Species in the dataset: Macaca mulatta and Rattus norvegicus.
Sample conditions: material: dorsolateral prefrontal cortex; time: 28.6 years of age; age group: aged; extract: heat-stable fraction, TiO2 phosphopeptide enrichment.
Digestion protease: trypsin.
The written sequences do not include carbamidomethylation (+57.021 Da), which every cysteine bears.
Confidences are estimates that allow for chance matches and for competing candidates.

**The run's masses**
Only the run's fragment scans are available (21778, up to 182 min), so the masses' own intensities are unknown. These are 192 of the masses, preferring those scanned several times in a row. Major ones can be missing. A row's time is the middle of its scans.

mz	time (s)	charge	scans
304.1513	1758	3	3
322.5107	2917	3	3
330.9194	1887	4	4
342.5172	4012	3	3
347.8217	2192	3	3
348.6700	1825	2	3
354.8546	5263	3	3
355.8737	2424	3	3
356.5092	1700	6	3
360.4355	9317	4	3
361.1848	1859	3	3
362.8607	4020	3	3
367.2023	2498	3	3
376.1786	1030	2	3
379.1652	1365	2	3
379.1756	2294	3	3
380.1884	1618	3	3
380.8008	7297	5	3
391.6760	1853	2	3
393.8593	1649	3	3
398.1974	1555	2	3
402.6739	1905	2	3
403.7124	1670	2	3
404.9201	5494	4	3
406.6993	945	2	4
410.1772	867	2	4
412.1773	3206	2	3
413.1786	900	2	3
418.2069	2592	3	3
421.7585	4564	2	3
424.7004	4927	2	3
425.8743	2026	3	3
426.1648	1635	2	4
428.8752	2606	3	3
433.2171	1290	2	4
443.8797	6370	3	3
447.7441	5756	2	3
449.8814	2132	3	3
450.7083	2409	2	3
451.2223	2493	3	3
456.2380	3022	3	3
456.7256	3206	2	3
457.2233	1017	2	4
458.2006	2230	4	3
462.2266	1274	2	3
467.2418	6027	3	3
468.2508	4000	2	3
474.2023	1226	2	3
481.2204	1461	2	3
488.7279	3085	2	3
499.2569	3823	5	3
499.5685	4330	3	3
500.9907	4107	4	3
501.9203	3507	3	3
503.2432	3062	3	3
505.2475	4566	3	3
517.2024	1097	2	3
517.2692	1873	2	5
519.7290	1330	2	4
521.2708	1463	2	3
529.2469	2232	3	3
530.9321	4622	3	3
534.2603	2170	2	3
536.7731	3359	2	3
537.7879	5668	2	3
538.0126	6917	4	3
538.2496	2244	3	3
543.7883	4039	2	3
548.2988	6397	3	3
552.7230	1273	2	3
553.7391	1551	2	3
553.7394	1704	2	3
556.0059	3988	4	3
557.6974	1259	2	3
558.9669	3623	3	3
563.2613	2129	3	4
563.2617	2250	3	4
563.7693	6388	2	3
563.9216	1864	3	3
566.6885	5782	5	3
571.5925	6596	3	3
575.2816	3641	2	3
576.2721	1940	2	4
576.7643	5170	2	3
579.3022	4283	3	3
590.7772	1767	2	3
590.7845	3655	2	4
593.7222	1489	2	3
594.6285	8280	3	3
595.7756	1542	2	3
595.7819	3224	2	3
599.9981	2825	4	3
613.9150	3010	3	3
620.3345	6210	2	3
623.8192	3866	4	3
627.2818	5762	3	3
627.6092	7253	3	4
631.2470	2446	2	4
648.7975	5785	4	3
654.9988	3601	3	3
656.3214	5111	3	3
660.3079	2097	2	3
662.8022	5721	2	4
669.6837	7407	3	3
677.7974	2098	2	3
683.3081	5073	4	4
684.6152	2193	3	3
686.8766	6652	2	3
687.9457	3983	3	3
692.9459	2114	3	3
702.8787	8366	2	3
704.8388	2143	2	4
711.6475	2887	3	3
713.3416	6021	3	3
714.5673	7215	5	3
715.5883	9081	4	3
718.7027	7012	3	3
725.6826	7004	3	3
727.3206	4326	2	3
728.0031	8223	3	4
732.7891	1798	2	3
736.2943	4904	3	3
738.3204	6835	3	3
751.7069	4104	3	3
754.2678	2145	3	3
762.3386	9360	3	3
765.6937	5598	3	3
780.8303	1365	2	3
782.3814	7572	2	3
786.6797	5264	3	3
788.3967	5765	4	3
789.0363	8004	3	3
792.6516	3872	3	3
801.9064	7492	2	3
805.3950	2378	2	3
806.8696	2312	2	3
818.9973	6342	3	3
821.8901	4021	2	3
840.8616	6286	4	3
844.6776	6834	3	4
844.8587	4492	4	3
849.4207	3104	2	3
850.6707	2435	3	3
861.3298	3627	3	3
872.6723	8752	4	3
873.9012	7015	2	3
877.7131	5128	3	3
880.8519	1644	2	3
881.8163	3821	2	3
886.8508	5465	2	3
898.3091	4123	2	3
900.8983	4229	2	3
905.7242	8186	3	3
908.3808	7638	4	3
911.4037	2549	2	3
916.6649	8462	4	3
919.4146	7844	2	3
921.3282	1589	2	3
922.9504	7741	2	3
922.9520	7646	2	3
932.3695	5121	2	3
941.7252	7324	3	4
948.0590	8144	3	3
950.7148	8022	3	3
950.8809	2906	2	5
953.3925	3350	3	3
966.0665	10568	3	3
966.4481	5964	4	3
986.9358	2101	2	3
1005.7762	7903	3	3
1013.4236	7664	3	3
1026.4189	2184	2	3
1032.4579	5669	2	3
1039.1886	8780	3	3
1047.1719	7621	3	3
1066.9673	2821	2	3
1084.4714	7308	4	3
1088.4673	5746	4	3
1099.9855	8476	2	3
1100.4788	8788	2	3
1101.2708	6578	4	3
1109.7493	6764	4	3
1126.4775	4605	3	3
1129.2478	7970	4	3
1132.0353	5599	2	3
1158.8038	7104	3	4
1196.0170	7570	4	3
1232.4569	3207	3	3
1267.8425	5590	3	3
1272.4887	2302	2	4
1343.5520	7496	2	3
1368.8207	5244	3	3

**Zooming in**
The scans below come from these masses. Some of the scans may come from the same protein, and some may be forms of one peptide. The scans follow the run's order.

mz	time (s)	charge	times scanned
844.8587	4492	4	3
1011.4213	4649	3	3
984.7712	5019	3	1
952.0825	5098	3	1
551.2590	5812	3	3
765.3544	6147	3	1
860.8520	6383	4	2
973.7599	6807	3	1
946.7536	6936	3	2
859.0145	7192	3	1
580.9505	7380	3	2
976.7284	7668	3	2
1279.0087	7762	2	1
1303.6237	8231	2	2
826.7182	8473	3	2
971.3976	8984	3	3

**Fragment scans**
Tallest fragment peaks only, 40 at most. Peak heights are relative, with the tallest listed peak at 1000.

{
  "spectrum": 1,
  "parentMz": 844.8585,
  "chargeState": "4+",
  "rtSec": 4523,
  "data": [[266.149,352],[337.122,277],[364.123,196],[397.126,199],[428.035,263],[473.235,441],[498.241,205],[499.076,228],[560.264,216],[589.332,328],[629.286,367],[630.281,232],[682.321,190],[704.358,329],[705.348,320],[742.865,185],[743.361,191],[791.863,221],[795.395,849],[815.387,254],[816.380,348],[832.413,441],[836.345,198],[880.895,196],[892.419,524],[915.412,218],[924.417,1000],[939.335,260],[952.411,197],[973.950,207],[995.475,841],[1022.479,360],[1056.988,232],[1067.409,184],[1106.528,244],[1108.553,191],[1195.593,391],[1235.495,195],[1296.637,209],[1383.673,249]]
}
Matched peaks: 589.33 y5; 704.36 y6; 832.41 y7; 995.48 y8; 498.24 y8²⁺; 1108.55 y9; 1195.59 y10; 1296.64 y11; 1383.67 y12; 742.87 y13²⁺; 816.38 y14²⁺; 880.90 y15²⁺; 924.42 y16²⁺; 973.95 y17²⁺; 1022.48 y18²⁺; 473.24 b4; 560.26 b5; 939.34 b8; 1067.41 b9; 815.39 y7-NH3; 892.42 y16-CH4SO²⁺; 915.41 y16-H2O²⁺; 1056.99 y19-H3PO4²⁺; 1106.53 y20-H3PO4²⁺; 629.29 b6-H3PO4; 1235.50 b11-H3PO4; 364.12 internal-VS[Phospho]P; 743.36 y13²⁺ isotope
Possible identities:
- SEKQSS[Phospho]PDQVS[Phospho]PVSEM[Oxidation]TSTSLYQDKQEGK, very likely

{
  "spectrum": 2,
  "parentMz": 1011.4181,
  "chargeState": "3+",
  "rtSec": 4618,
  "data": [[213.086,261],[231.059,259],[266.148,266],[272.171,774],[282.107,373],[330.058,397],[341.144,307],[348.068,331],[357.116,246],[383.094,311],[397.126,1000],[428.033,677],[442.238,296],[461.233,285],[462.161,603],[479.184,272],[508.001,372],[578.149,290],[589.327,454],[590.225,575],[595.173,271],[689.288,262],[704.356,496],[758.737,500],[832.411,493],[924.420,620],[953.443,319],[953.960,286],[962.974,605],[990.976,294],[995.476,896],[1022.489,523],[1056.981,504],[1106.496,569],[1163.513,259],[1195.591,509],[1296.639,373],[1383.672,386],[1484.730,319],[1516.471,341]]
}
Compared with scan 1, the neutral mass is about 344.17 Da lighter. Shared peaks include that scan's y6, y7, y8, y10, y11, y12, y16²⁺ and y18²⁺. Moved by the same mass: scan 1's b8 to 595.17 (b5 here).
Matched peaks: 461.23 y4; 589.33 y5; 704.36 y6; 832.41 y7; 995.48 y8; 1195.59 y10; 1296.64 y11; 1383.67 y12; 1484.73 y13; 924.42 y16²⁺; 1022.49 y18²⁺; 383.09 b3; 595.17 b5; 1056.98 y19-H3PO4²⁺; 578.15 b5-NH3; 341.14 internal-PDQ
Possible identities:
- QSS[Phospho]PDQVS[Phospho]PVSEM[Oxidation]TSTSLYQDKQEGK, likely
- QS[Phospho]SPDQVS[Phospho]PVSEM[Oxidation]TSTSLYQDKQEGK, long shot
Localization is not certain.

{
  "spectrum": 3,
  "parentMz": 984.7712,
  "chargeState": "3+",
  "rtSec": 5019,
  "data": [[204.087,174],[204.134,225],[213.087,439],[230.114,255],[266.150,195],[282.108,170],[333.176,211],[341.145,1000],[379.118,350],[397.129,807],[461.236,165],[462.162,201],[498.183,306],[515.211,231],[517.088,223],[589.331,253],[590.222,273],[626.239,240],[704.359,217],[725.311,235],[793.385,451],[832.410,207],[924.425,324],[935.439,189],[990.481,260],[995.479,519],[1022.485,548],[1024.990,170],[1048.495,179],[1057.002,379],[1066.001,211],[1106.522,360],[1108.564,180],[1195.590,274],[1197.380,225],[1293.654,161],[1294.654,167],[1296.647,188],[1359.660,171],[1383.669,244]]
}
Compared with scan 1, this peptide measures about 424.11 Da lighter. Recurring here: that scan's y7, y8, y9, y10, y11, y12, y16²⁺ and y18²⁺. Moved by the same mass: that scan's b8 to 515.21 (b5 here).
Matched peaks: 204.13 y2; 333.18 y3; 461.24 y4; 589.33 y5; 704.36 y6; 832.41 y7; 995.48 y8; 1108.56 y9; 1195.59 y10; 1296.65 y11; 1383.67 y12; 924.43 y16²⁺; 1022.49 y18²⁺; 515.21 b5; 990.48 y18-CH4SO²⁺; 1057.00 y19-H3PO4²⁺; 1106.52 y20-H3PO4²⁺; 498.18 b5-NH3; 626.24 b6-NH3; 725.31 b7-NH3; 213.09 internal-PD; 341.15 internal-PDQ
Possible identities:
- QSSPDQVS[Phospho]PVSEM[Oxidation]TSTSLYQDKQEGK, very likely

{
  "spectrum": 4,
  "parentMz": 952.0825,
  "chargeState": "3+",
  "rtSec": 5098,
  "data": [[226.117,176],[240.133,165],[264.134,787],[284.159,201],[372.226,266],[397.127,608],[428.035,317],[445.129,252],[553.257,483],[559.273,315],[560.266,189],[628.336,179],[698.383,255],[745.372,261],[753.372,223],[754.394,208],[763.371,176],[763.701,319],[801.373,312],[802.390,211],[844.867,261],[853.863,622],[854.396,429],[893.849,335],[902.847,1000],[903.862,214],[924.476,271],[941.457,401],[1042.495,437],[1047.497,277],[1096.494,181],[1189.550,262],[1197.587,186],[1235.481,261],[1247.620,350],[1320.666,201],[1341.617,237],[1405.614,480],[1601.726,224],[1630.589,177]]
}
Matched peaks: 553.26 y4; 753.37 y6; 941.46 y8; 1042.50 y9; 1189.55 y10; 1405.61 y12; 1601.73 y14; 801.37 y14²⁺; 560.27 b5; 1341.62 y12-CH4SO; 1235.48 b11-H2O; 284.16 internal-VSP
Possible identities:
- SEKQSS[Phospho]PDQVSPVSEM[Oxidation]TSTSLYQDK, likely
- SEKQSSPDQVS[Phospho]PVSEM[Oxidation]TSTSLYQDK, long shot
- S[Phospho]EKQSSPDQVSPVSEM[Oxidation]TSTSLYQDK, long shot
Localization is not certain.

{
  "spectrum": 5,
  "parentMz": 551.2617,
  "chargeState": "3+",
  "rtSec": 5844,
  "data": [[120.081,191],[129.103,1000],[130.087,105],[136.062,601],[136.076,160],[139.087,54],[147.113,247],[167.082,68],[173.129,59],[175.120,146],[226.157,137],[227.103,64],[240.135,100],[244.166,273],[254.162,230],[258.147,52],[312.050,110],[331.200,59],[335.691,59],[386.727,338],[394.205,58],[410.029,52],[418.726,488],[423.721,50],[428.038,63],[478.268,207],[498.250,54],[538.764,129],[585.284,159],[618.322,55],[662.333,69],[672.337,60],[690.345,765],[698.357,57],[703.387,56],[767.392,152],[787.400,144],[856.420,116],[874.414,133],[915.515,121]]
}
Matched peaks: 147.11 y1; 244.17 y2; 331.20 y3; 478.27 y4; 690.35 y6; 787.40 y7; 394.21 y7²⁺; 254.16 b2; 498.25 b4; 585.28 b5; 698.36 b6; 129.10 y1-H2O; 130.09 y1-NH3; 226.16 y2-H2O; 672.34 y6-H2O; 856.42 y8-H3PO4; 767.39 b7-H3PO4; 538.76 b10-H3PO4²⁺; 120.08 F immonium
Possible identities:
- PRPM[Oxidation]SIS[Phospho]PPDFSPK, likely
- PRP[Oxidation]MSIS[Phospho]PPDFSPK, long shot
Localization is not certain.

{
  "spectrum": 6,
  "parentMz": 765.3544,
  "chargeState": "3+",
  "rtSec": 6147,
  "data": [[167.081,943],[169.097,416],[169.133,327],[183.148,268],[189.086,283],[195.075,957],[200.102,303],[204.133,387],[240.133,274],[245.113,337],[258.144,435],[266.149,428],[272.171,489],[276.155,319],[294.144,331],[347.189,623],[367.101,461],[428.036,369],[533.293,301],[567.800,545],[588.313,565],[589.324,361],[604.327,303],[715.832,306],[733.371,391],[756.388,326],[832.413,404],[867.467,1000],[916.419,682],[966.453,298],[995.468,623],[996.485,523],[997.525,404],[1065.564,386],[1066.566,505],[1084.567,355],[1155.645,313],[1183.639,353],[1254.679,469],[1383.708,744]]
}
Relative to scan 3, this peptide measures about 658.25 Da lighter. Recurring here: scan 3's y2, y5, y7 and y8.
Matched peaks: 204.13 y2; 589.32 y5; 832.41 y7; 995.47 y8; 916.42 y16²⁺; 169.10 b2-H3PO4; 266.15 b3-H3PO4
Possible identities:
- VS[Phospho]PVSEMTSTSLYQDKQEGK, very likely

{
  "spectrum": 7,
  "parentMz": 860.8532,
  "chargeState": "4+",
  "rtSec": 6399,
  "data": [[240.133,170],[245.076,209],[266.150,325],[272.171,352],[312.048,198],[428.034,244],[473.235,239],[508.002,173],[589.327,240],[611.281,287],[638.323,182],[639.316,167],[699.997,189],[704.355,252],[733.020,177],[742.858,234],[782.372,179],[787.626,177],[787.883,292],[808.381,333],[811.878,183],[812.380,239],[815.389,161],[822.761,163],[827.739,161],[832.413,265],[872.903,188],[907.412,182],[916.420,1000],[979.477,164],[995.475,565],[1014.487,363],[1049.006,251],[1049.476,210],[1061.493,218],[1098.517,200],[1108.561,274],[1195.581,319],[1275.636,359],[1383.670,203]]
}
Against scan 1, the neutral mass is about 63.98 Da heavier. Shared peaks include scan 1's y5, y6, y7, y8, y9, y10, y12 and y13²⁺.
Matched peaks: 589.33 y5; 704.36 y6; 832.41 y7; 995.48 y8; 1108.56 y9; 1195.58 y10; 1383.67 y12; 742.86 y13²⁺; 808.38 y14²⁺; 872.90 y15²⁺; 916.42 y16²⁺; 611.28 y16³⁺; 1014.49 y18²⁺; 473.24 b4; 815.39 y7-NH3; 907.41 y16-H2O²⁺; 1098.52 y20-H3PO4²⁺
Possible identities:
- SEKQS[Phospho]S[Phospho]PDQVS[Phospho]PVSEMTSTSLYQDKQEGK, likely
- S[Phospho]EKQSS[Phospho]PDQVS[Phospho]PVSEMTSTSLYQDKQEGK, long shot
Localization is not certain.

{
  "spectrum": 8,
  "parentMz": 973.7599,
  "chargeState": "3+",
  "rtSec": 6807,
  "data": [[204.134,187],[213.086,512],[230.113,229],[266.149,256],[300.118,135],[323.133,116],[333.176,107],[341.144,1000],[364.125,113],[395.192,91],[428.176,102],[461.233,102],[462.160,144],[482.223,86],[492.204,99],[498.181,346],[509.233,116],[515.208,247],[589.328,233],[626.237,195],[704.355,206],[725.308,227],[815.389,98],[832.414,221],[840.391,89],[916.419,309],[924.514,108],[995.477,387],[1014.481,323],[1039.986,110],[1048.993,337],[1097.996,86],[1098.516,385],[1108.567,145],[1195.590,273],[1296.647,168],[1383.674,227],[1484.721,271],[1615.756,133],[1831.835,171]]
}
Against scan 3, this peptide measures about 33.03 Da lighter. The peaks in common include scan 3's y5, y6, y7, y8, y9, y10, y11 and y12.
Matched peaks: 204.13 y2; 333.18 y3; 461.23 y4; 589.33 y5; 704.36 y6; 832.41 y7; 995.48 y8; 1108.57 y9; 1195.59 y10; 1296.65 y11; 1383.67 y12; 1484.72 y13; 1615.76 y14; 1831.84 y16; 916.42 y16²⁺; 1014.48 y18²⁺; 498.18 b5; 626.24 b6; 725.31 b7; 815.39 y7-NH3; 1048.99 y19-H3PO4²⁺; 1098.52 y20-H3PO4²⁺; 213.09 internal-PD; 300.12 internal-SPD; 341.14 internal-PDQ; 364.13 internal-VS[Phospho]P; 428.18 internal-SPDQ
Possible identities:
- [Gln->pyro-Glu]-QSSPDQVS[Phospho]PVSEMTSTSLYQDKQEGK, near certain

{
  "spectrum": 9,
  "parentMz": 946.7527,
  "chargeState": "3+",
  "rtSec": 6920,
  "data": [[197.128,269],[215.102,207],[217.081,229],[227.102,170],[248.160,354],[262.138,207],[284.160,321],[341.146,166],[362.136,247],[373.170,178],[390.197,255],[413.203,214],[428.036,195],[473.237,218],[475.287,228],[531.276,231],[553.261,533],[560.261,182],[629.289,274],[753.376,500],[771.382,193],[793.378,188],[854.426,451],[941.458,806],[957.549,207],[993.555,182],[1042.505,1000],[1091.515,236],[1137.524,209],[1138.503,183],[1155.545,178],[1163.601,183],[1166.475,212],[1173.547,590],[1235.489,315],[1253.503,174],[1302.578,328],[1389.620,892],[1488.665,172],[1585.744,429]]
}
Matched peaks: 262.14 y2; 390.20 y3; 553.26 y4; 753.38 y6; 854.43 y7; 941.46 y8; 1042.51 y9; 1173.55 y10; 1302.58 y11; 1389.62 y12; 1488.67 y13; 1585.74 y14; 793.38 y14²⁺; 217.08 b2; 473.24 b4; 560.26 b5; 1166.48 b10; 1253.50 b11; 373.17 y3-NH3; 629.29 b6-H3PO4; 1155.55 b11-H3PO4; 1235.49 b11-H2O; 197.13 internal-PV; 284.16 internal-VSP; 341.15 internal-PDQ; 362.14 internal-EMT; 413.20 internal-PVSE
Possible identities:
- SEKQSS[Phospho]PDQVSPVSEMTSTSLYQDK, very likely
- SEKQS[Phospho]SPDQVSPVSEMTSTSLYQDK, long shot
Localization is not certain.

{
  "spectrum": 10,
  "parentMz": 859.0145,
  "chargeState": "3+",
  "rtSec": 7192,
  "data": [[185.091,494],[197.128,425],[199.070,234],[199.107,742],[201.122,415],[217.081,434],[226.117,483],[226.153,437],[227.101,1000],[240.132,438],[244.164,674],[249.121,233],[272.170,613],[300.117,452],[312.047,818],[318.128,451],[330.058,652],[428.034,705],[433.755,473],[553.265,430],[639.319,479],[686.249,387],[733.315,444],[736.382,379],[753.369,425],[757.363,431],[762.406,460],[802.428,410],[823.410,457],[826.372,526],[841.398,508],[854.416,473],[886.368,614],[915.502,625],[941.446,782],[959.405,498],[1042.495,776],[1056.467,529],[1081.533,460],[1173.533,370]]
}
Matched peaks: 753.37 y6; 854.42 y7; 941.45 y8; 1042.50 y9; 1173.53 y10; 199.07 b2-NH3
Possible identities:
- QSS[Phospho]PDQVS[Phospho]PVSEMTSTSLYQDK via the M+1 peak, toss-up
- Q[Deamidated]SSPDQVS[Phospho]PVS[Phospho]EMTSTSLYQDK, long shot
- QSSPDQVS[Phospho]PVS[Phospho]EMTSTSLYQDK via the M+1 peak, long shot

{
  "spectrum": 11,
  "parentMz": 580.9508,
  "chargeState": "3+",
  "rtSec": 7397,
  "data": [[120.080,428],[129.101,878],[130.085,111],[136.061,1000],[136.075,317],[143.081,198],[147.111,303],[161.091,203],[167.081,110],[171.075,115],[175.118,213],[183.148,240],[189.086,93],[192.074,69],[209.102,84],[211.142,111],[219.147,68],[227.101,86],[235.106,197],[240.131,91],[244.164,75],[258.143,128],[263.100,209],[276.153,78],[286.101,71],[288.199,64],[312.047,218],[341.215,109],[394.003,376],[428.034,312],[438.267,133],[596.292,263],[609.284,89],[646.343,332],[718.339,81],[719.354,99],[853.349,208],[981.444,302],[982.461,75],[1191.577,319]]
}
Matched peaks: 147.11 y1; 276.15 y2; 609.28 y5; 853.35 y7; 981.44 y8; 1191.58 y10; 596.29 y10²⁺; 719.35 y12²⁺; 189.09 b2; 129.10 y1-H2O; 130.09 y1-NH3; 258.14 y2-H2O; 171.08 b2-H2O; 286.10 b3-H2O; 161.09 a2; 120.08 F immonium
Possible identities:
- STDFVPIKEDFGQ[Deamidated]EK, very likely

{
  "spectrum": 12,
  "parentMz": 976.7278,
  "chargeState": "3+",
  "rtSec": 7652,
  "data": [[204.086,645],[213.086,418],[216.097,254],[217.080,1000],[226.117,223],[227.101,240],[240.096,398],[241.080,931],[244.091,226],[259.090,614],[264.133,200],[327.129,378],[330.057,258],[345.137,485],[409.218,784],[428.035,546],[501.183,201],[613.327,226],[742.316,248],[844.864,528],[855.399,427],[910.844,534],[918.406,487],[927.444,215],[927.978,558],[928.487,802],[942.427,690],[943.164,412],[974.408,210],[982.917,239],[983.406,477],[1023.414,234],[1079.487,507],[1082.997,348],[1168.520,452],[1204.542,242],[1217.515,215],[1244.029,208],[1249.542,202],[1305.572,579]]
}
Matched peaks: 409.22 y3; 742.32 y6; 855.40 y7; 942.43 y8; 1079.49 y9; 1305.57 y11; 217.08 b2; 345.14 b3; 844.86 y15-H3PO4²⁺; 918.41 y16-H3PO4²⁺; 982.92 y17-H3PO4²⁺; 327.13 b3-H2O; 501.18 b5-H2O; 216.10 internal-QS; 227.10 internal-PE
Possible identities:
- SEQSSM[Oxidation]SIEFGQES[Phospho]PEHSLAM[Oxidation]DFSR, near certain

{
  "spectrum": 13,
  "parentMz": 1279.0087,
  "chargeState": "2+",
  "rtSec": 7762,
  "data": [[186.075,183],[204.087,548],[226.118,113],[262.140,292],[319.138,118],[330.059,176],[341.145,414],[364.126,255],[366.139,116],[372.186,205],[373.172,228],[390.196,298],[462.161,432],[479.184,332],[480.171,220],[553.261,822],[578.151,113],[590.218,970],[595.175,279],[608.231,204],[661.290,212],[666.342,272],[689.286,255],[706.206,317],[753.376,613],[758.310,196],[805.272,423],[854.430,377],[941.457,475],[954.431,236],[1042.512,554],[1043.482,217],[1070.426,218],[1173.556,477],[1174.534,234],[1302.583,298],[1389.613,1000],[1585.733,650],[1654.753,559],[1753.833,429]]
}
Against scan 9, this peptide measures about 281.23 Da lighter. Recurring here: that scan's y6, y7, y8, y9, y10, y11, y12 and y14.
Matched peaks: 262.14 y2; 390.20 y3; 553.26 y4; 666.34 y5; 753.38 y6; 854.43 y7; 941.46 y8; 1042.51 y9; 1173.56 y10; 1302.58 y11; 1389.61 y12; 1585.73 y14; 578.15 b5; 706.21 b6; 805.27 b7; 372.19 y3-H2O; 373.17 y3-NH3; 1654.75 y15-H3PO4; 1753.83 y16-H3PO4; 480.17 b5-H3PO4; 608.23 b6-H3PO4; 1070.43 b10-H3PO4; 341.15 internal-PDQ; 364.13 internal-VS[Phospho]P
Possible identities:
- [Gln->pyro-Glu]-QSS[Phospho]PDQVS[Phospho]PVSEMTSTSLYQDK, likely
- [Gln->pyro-Glu]-QS[Phospho]SPDQVS[Phospho]PVSEMTSTSLYQDK, long shot
Localization is not certain.

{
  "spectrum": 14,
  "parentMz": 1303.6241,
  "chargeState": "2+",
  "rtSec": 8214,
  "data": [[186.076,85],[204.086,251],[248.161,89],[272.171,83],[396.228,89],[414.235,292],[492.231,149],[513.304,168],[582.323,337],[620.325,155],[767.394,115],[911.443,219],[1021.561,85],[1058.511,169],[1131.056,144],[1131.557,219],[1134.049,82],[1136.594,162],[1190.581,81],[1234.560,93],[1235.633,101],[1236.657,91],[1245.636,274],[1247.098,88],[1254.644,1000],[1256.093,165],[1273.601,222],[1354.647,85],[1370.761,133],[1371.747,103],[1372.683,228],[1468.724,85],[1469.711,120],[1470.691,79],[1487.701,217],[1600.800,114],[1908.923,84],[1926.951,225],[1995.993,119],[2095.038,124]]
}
Matched peaks: 248.16 y2; 492.23 y4; 620.33 y5; 767.39 y6; 911.44 y8; 1058.51 y9; 1273.60 y11; 1372.68 y12; 1487.70 y13; 1600.80 y14; 1926.95 y17; 414.24 b4; 513.30 b5; 1234.56 b11; 1354.65 y12-H2O; 1469.71 y13-H2O; 1470.69 y13-NH3; 1908.92 y17-H2O; 1995.99 y18-H3PO4; 2095.04 y19-H3PO4; 1134.05 y21-H3PO4²⁺; 1190.58 y22-H3PO4²⁺; 396.23 b4-H2O; 582.32 b6-H3PO4; 1021.56 b10-H3PO4; 1136.59 b11-H3PO4; 1131.06 b21-H3PO4²⁺; 1254.64 p-H3PO4²⁺; 1131.56 b21-H3PO4²⁺ isotope
Possible identities:
- KLGDVS[Phospho]PTQIDVSQFGSFKEDTK, near certain

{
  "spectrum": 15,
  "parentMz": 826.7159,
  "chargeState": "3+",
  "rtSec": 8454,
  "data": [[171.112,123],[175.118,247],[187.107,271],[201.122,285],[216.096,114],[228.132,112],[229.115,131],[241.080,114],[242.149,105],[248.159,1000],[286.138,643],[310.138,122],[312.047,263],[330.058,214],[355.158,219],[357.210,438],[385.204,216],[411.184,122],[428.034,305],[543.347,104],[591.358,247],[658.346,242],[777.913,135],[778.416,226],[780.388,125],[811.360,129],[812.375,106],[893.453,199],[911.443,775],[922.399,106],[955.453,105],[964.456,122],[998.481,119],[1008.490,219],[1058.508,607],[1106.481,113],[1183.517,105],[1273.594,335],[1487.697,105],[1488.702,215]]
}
Against scan 14, the neutral mass is about 128.11 Da lighter. Shared peaks include scan 14's y2, y8, y9, y11 and y13. Moved by the same mass: that scan's b5 to 385.20 (b4 here).
Matched peaks: 248.16 y2; 911.44 y8; 1058.51 y9; 1273.59 y11; 1487.70 y13; 171.11 b2; 286.14 b3; 385.20 b4; 1106.48 b10; 955.45 y17-NH3²⁺; 998.48 y18-H3PO4²⁺; 780.39 b8-H3PO4; 893.45 b9-H3PO4; 1008.49 b10-H3PO4; 357.21 a4; 187.11 internal-VS; 201.12 internal-ID-CO; 216.10 internal-SQ; 229.12 internal-ID; 242.15 internal-QI
Possible identities:
- LGDVS[Phospho]PTQIDVSQFGSFKEDTK, toss-up
- LGDVSPT[Phospho]QIDVSQFGSFKEDTK, long shot
Localization is not certain.

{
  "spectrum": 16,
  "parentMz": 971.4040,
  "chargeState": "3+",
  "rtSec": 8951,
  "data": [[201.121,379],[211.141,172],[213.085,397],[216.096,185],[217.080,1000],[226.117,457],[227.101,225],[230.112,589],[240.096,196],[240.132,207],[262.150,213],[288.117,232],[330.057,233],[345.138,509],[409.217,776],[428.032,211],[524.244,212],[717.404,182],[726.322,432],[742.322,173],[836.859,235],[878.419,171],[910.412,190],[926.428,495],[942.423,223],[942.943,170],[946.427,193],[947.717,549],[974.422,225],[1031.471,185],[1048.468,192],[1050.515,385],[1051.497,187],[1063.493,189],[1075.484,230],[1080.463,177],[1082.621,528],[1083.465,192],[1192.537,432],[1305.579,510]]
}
Matched peaks: 262.15 y2; 409.22 y3; 524.24 y4; 742.32 y6; 942.42 y8; 1305.58 y11; 1048.47 y18²⁺; 217.08 b2; 345.14 b3; 1083.47 y19-NH3²⁺
Possible identities:
- SEQSS[Phospho]MSIEFGQESPEHSLAM[Oxidation]DFSR, long shot
- SEQSSMS[Phospho]IEFGQESPEHSLAM[Oxidation]DFSR, long shot
- SEQSSMSIEFGQES[Phospho]PEHSLAM[Oxidation]DFSR, long shot
- SEQS[Phospho]SMSIEFGQESPEHSLAM[Oxidation]DFSR, long shot
Localization is not certain.

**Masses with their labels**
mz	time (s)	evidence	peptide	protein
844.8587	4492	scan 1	SEKQSS[Phospho]PDQVS[Phospho]PVSEM[Oxidation]TSTSLYQDKQEGK	Microtubule-associated protein 1B (G7MU92)
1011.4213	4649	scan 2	QSS[Phospho]PDQVS[Phospho]PVSEM[Oxidation]TSTSLYQDKQEGK (site uncertain)	Microtubule-associated protein 1B (G7MU92)
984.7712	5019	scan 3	QSSPDQVS[Phospho]PVSEM[Oxidation]TSTSLYQDKQEGK	Microtubule-associated protein 1B (G7MU92)
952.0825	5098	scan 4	SEKQSS[Phospho]PDQVSPVSEM[Oxidation]TSTSLYQDK (site uncertain)	Microtubule-associated protein 1B (G7MU92)
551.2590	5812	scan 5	PRPM[Oxidation]SIS[Phospho]PPDFSPK (site uncertain)	Microtubule-associated protein 1B (G7MU92)
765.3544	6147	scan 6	VS[Phospho]PVSEMTSTSLYQDKQEGK	Microtubule-associated protein 1B (G7MU92)
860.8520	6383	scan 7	SEKQS[Phospho]S[Phospho]PDQVS[Phospho]PVSEMTSTSLYQDKQEGK (site uncertain)	Microtubule-associated protein 1B (G7MU92)
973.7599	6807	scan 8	[Gln->pyro-Glu]-QSSPDQVS[Phospho]PVSEMTSTSLYQDKQEGK	Microtubule-associated protein 1B (G7MU92)
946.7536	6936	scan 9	SEKQSS[Phospho]PDQVSPVSEMTSTSLYQDK (site uncertain)	Microtubule-associated protein 1B (G7MU92)
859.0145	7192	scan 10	QSS[Phospho]PDQVS[Phospho]PVSEMTSTSLYQDK via the M+1 peak (modification uncertain)	Microtubule-associated protein 1B (G7MU92)
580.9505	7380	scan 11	STDFVPIKEDFGQ[Deamidated]EK	Microtubule-associated protein 1B (G7MU92)
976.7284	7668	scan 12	SEQSSM[Oxidation]SIEFGQES[Phospho]PEHSLAM[Oxidation]DFSR	Microtubule-associated protein 1B (G7MU92)
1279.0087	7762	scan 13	[Gln->pyro-Glu]-QSS[Phospho]PDQVS[Phospho]PVSEMTSTSLYQDK (site uncertain)	Microtubule-associated protein 1B (G7MU92)
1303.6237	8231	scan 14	KLGDVS[Phospho]PTQIDVSQFGSFKEDTK	Microtubule-associated protein 1B (G7MU92)
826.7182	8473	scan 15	LGDVS[Phospho]PTQIDVSQFGSFKEDTK (site uncertain)	Microtubule-associated protein 1B (G7MU92)
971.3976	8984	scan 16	SEQSS[Phospho]MSIEFGQESPEHSLAM[Oxidation]DFSR (only a guess)	Microtubule-associated protein 1B (G7MU92), if the peptide is right

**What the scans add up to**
- Scans 1, 2, 3, 4, 5, 6, 7, 8, 9, 10, 11, 12, 13, 14 and 15: 10 peptides of Microtubule-associated protein 1B (EGK_16567, G7MU92). These scans cover residues 1433-1476, 1496-1518, 1614-1627 and 1640-1664 of its 2468 residues. Scan 16 may belong here too.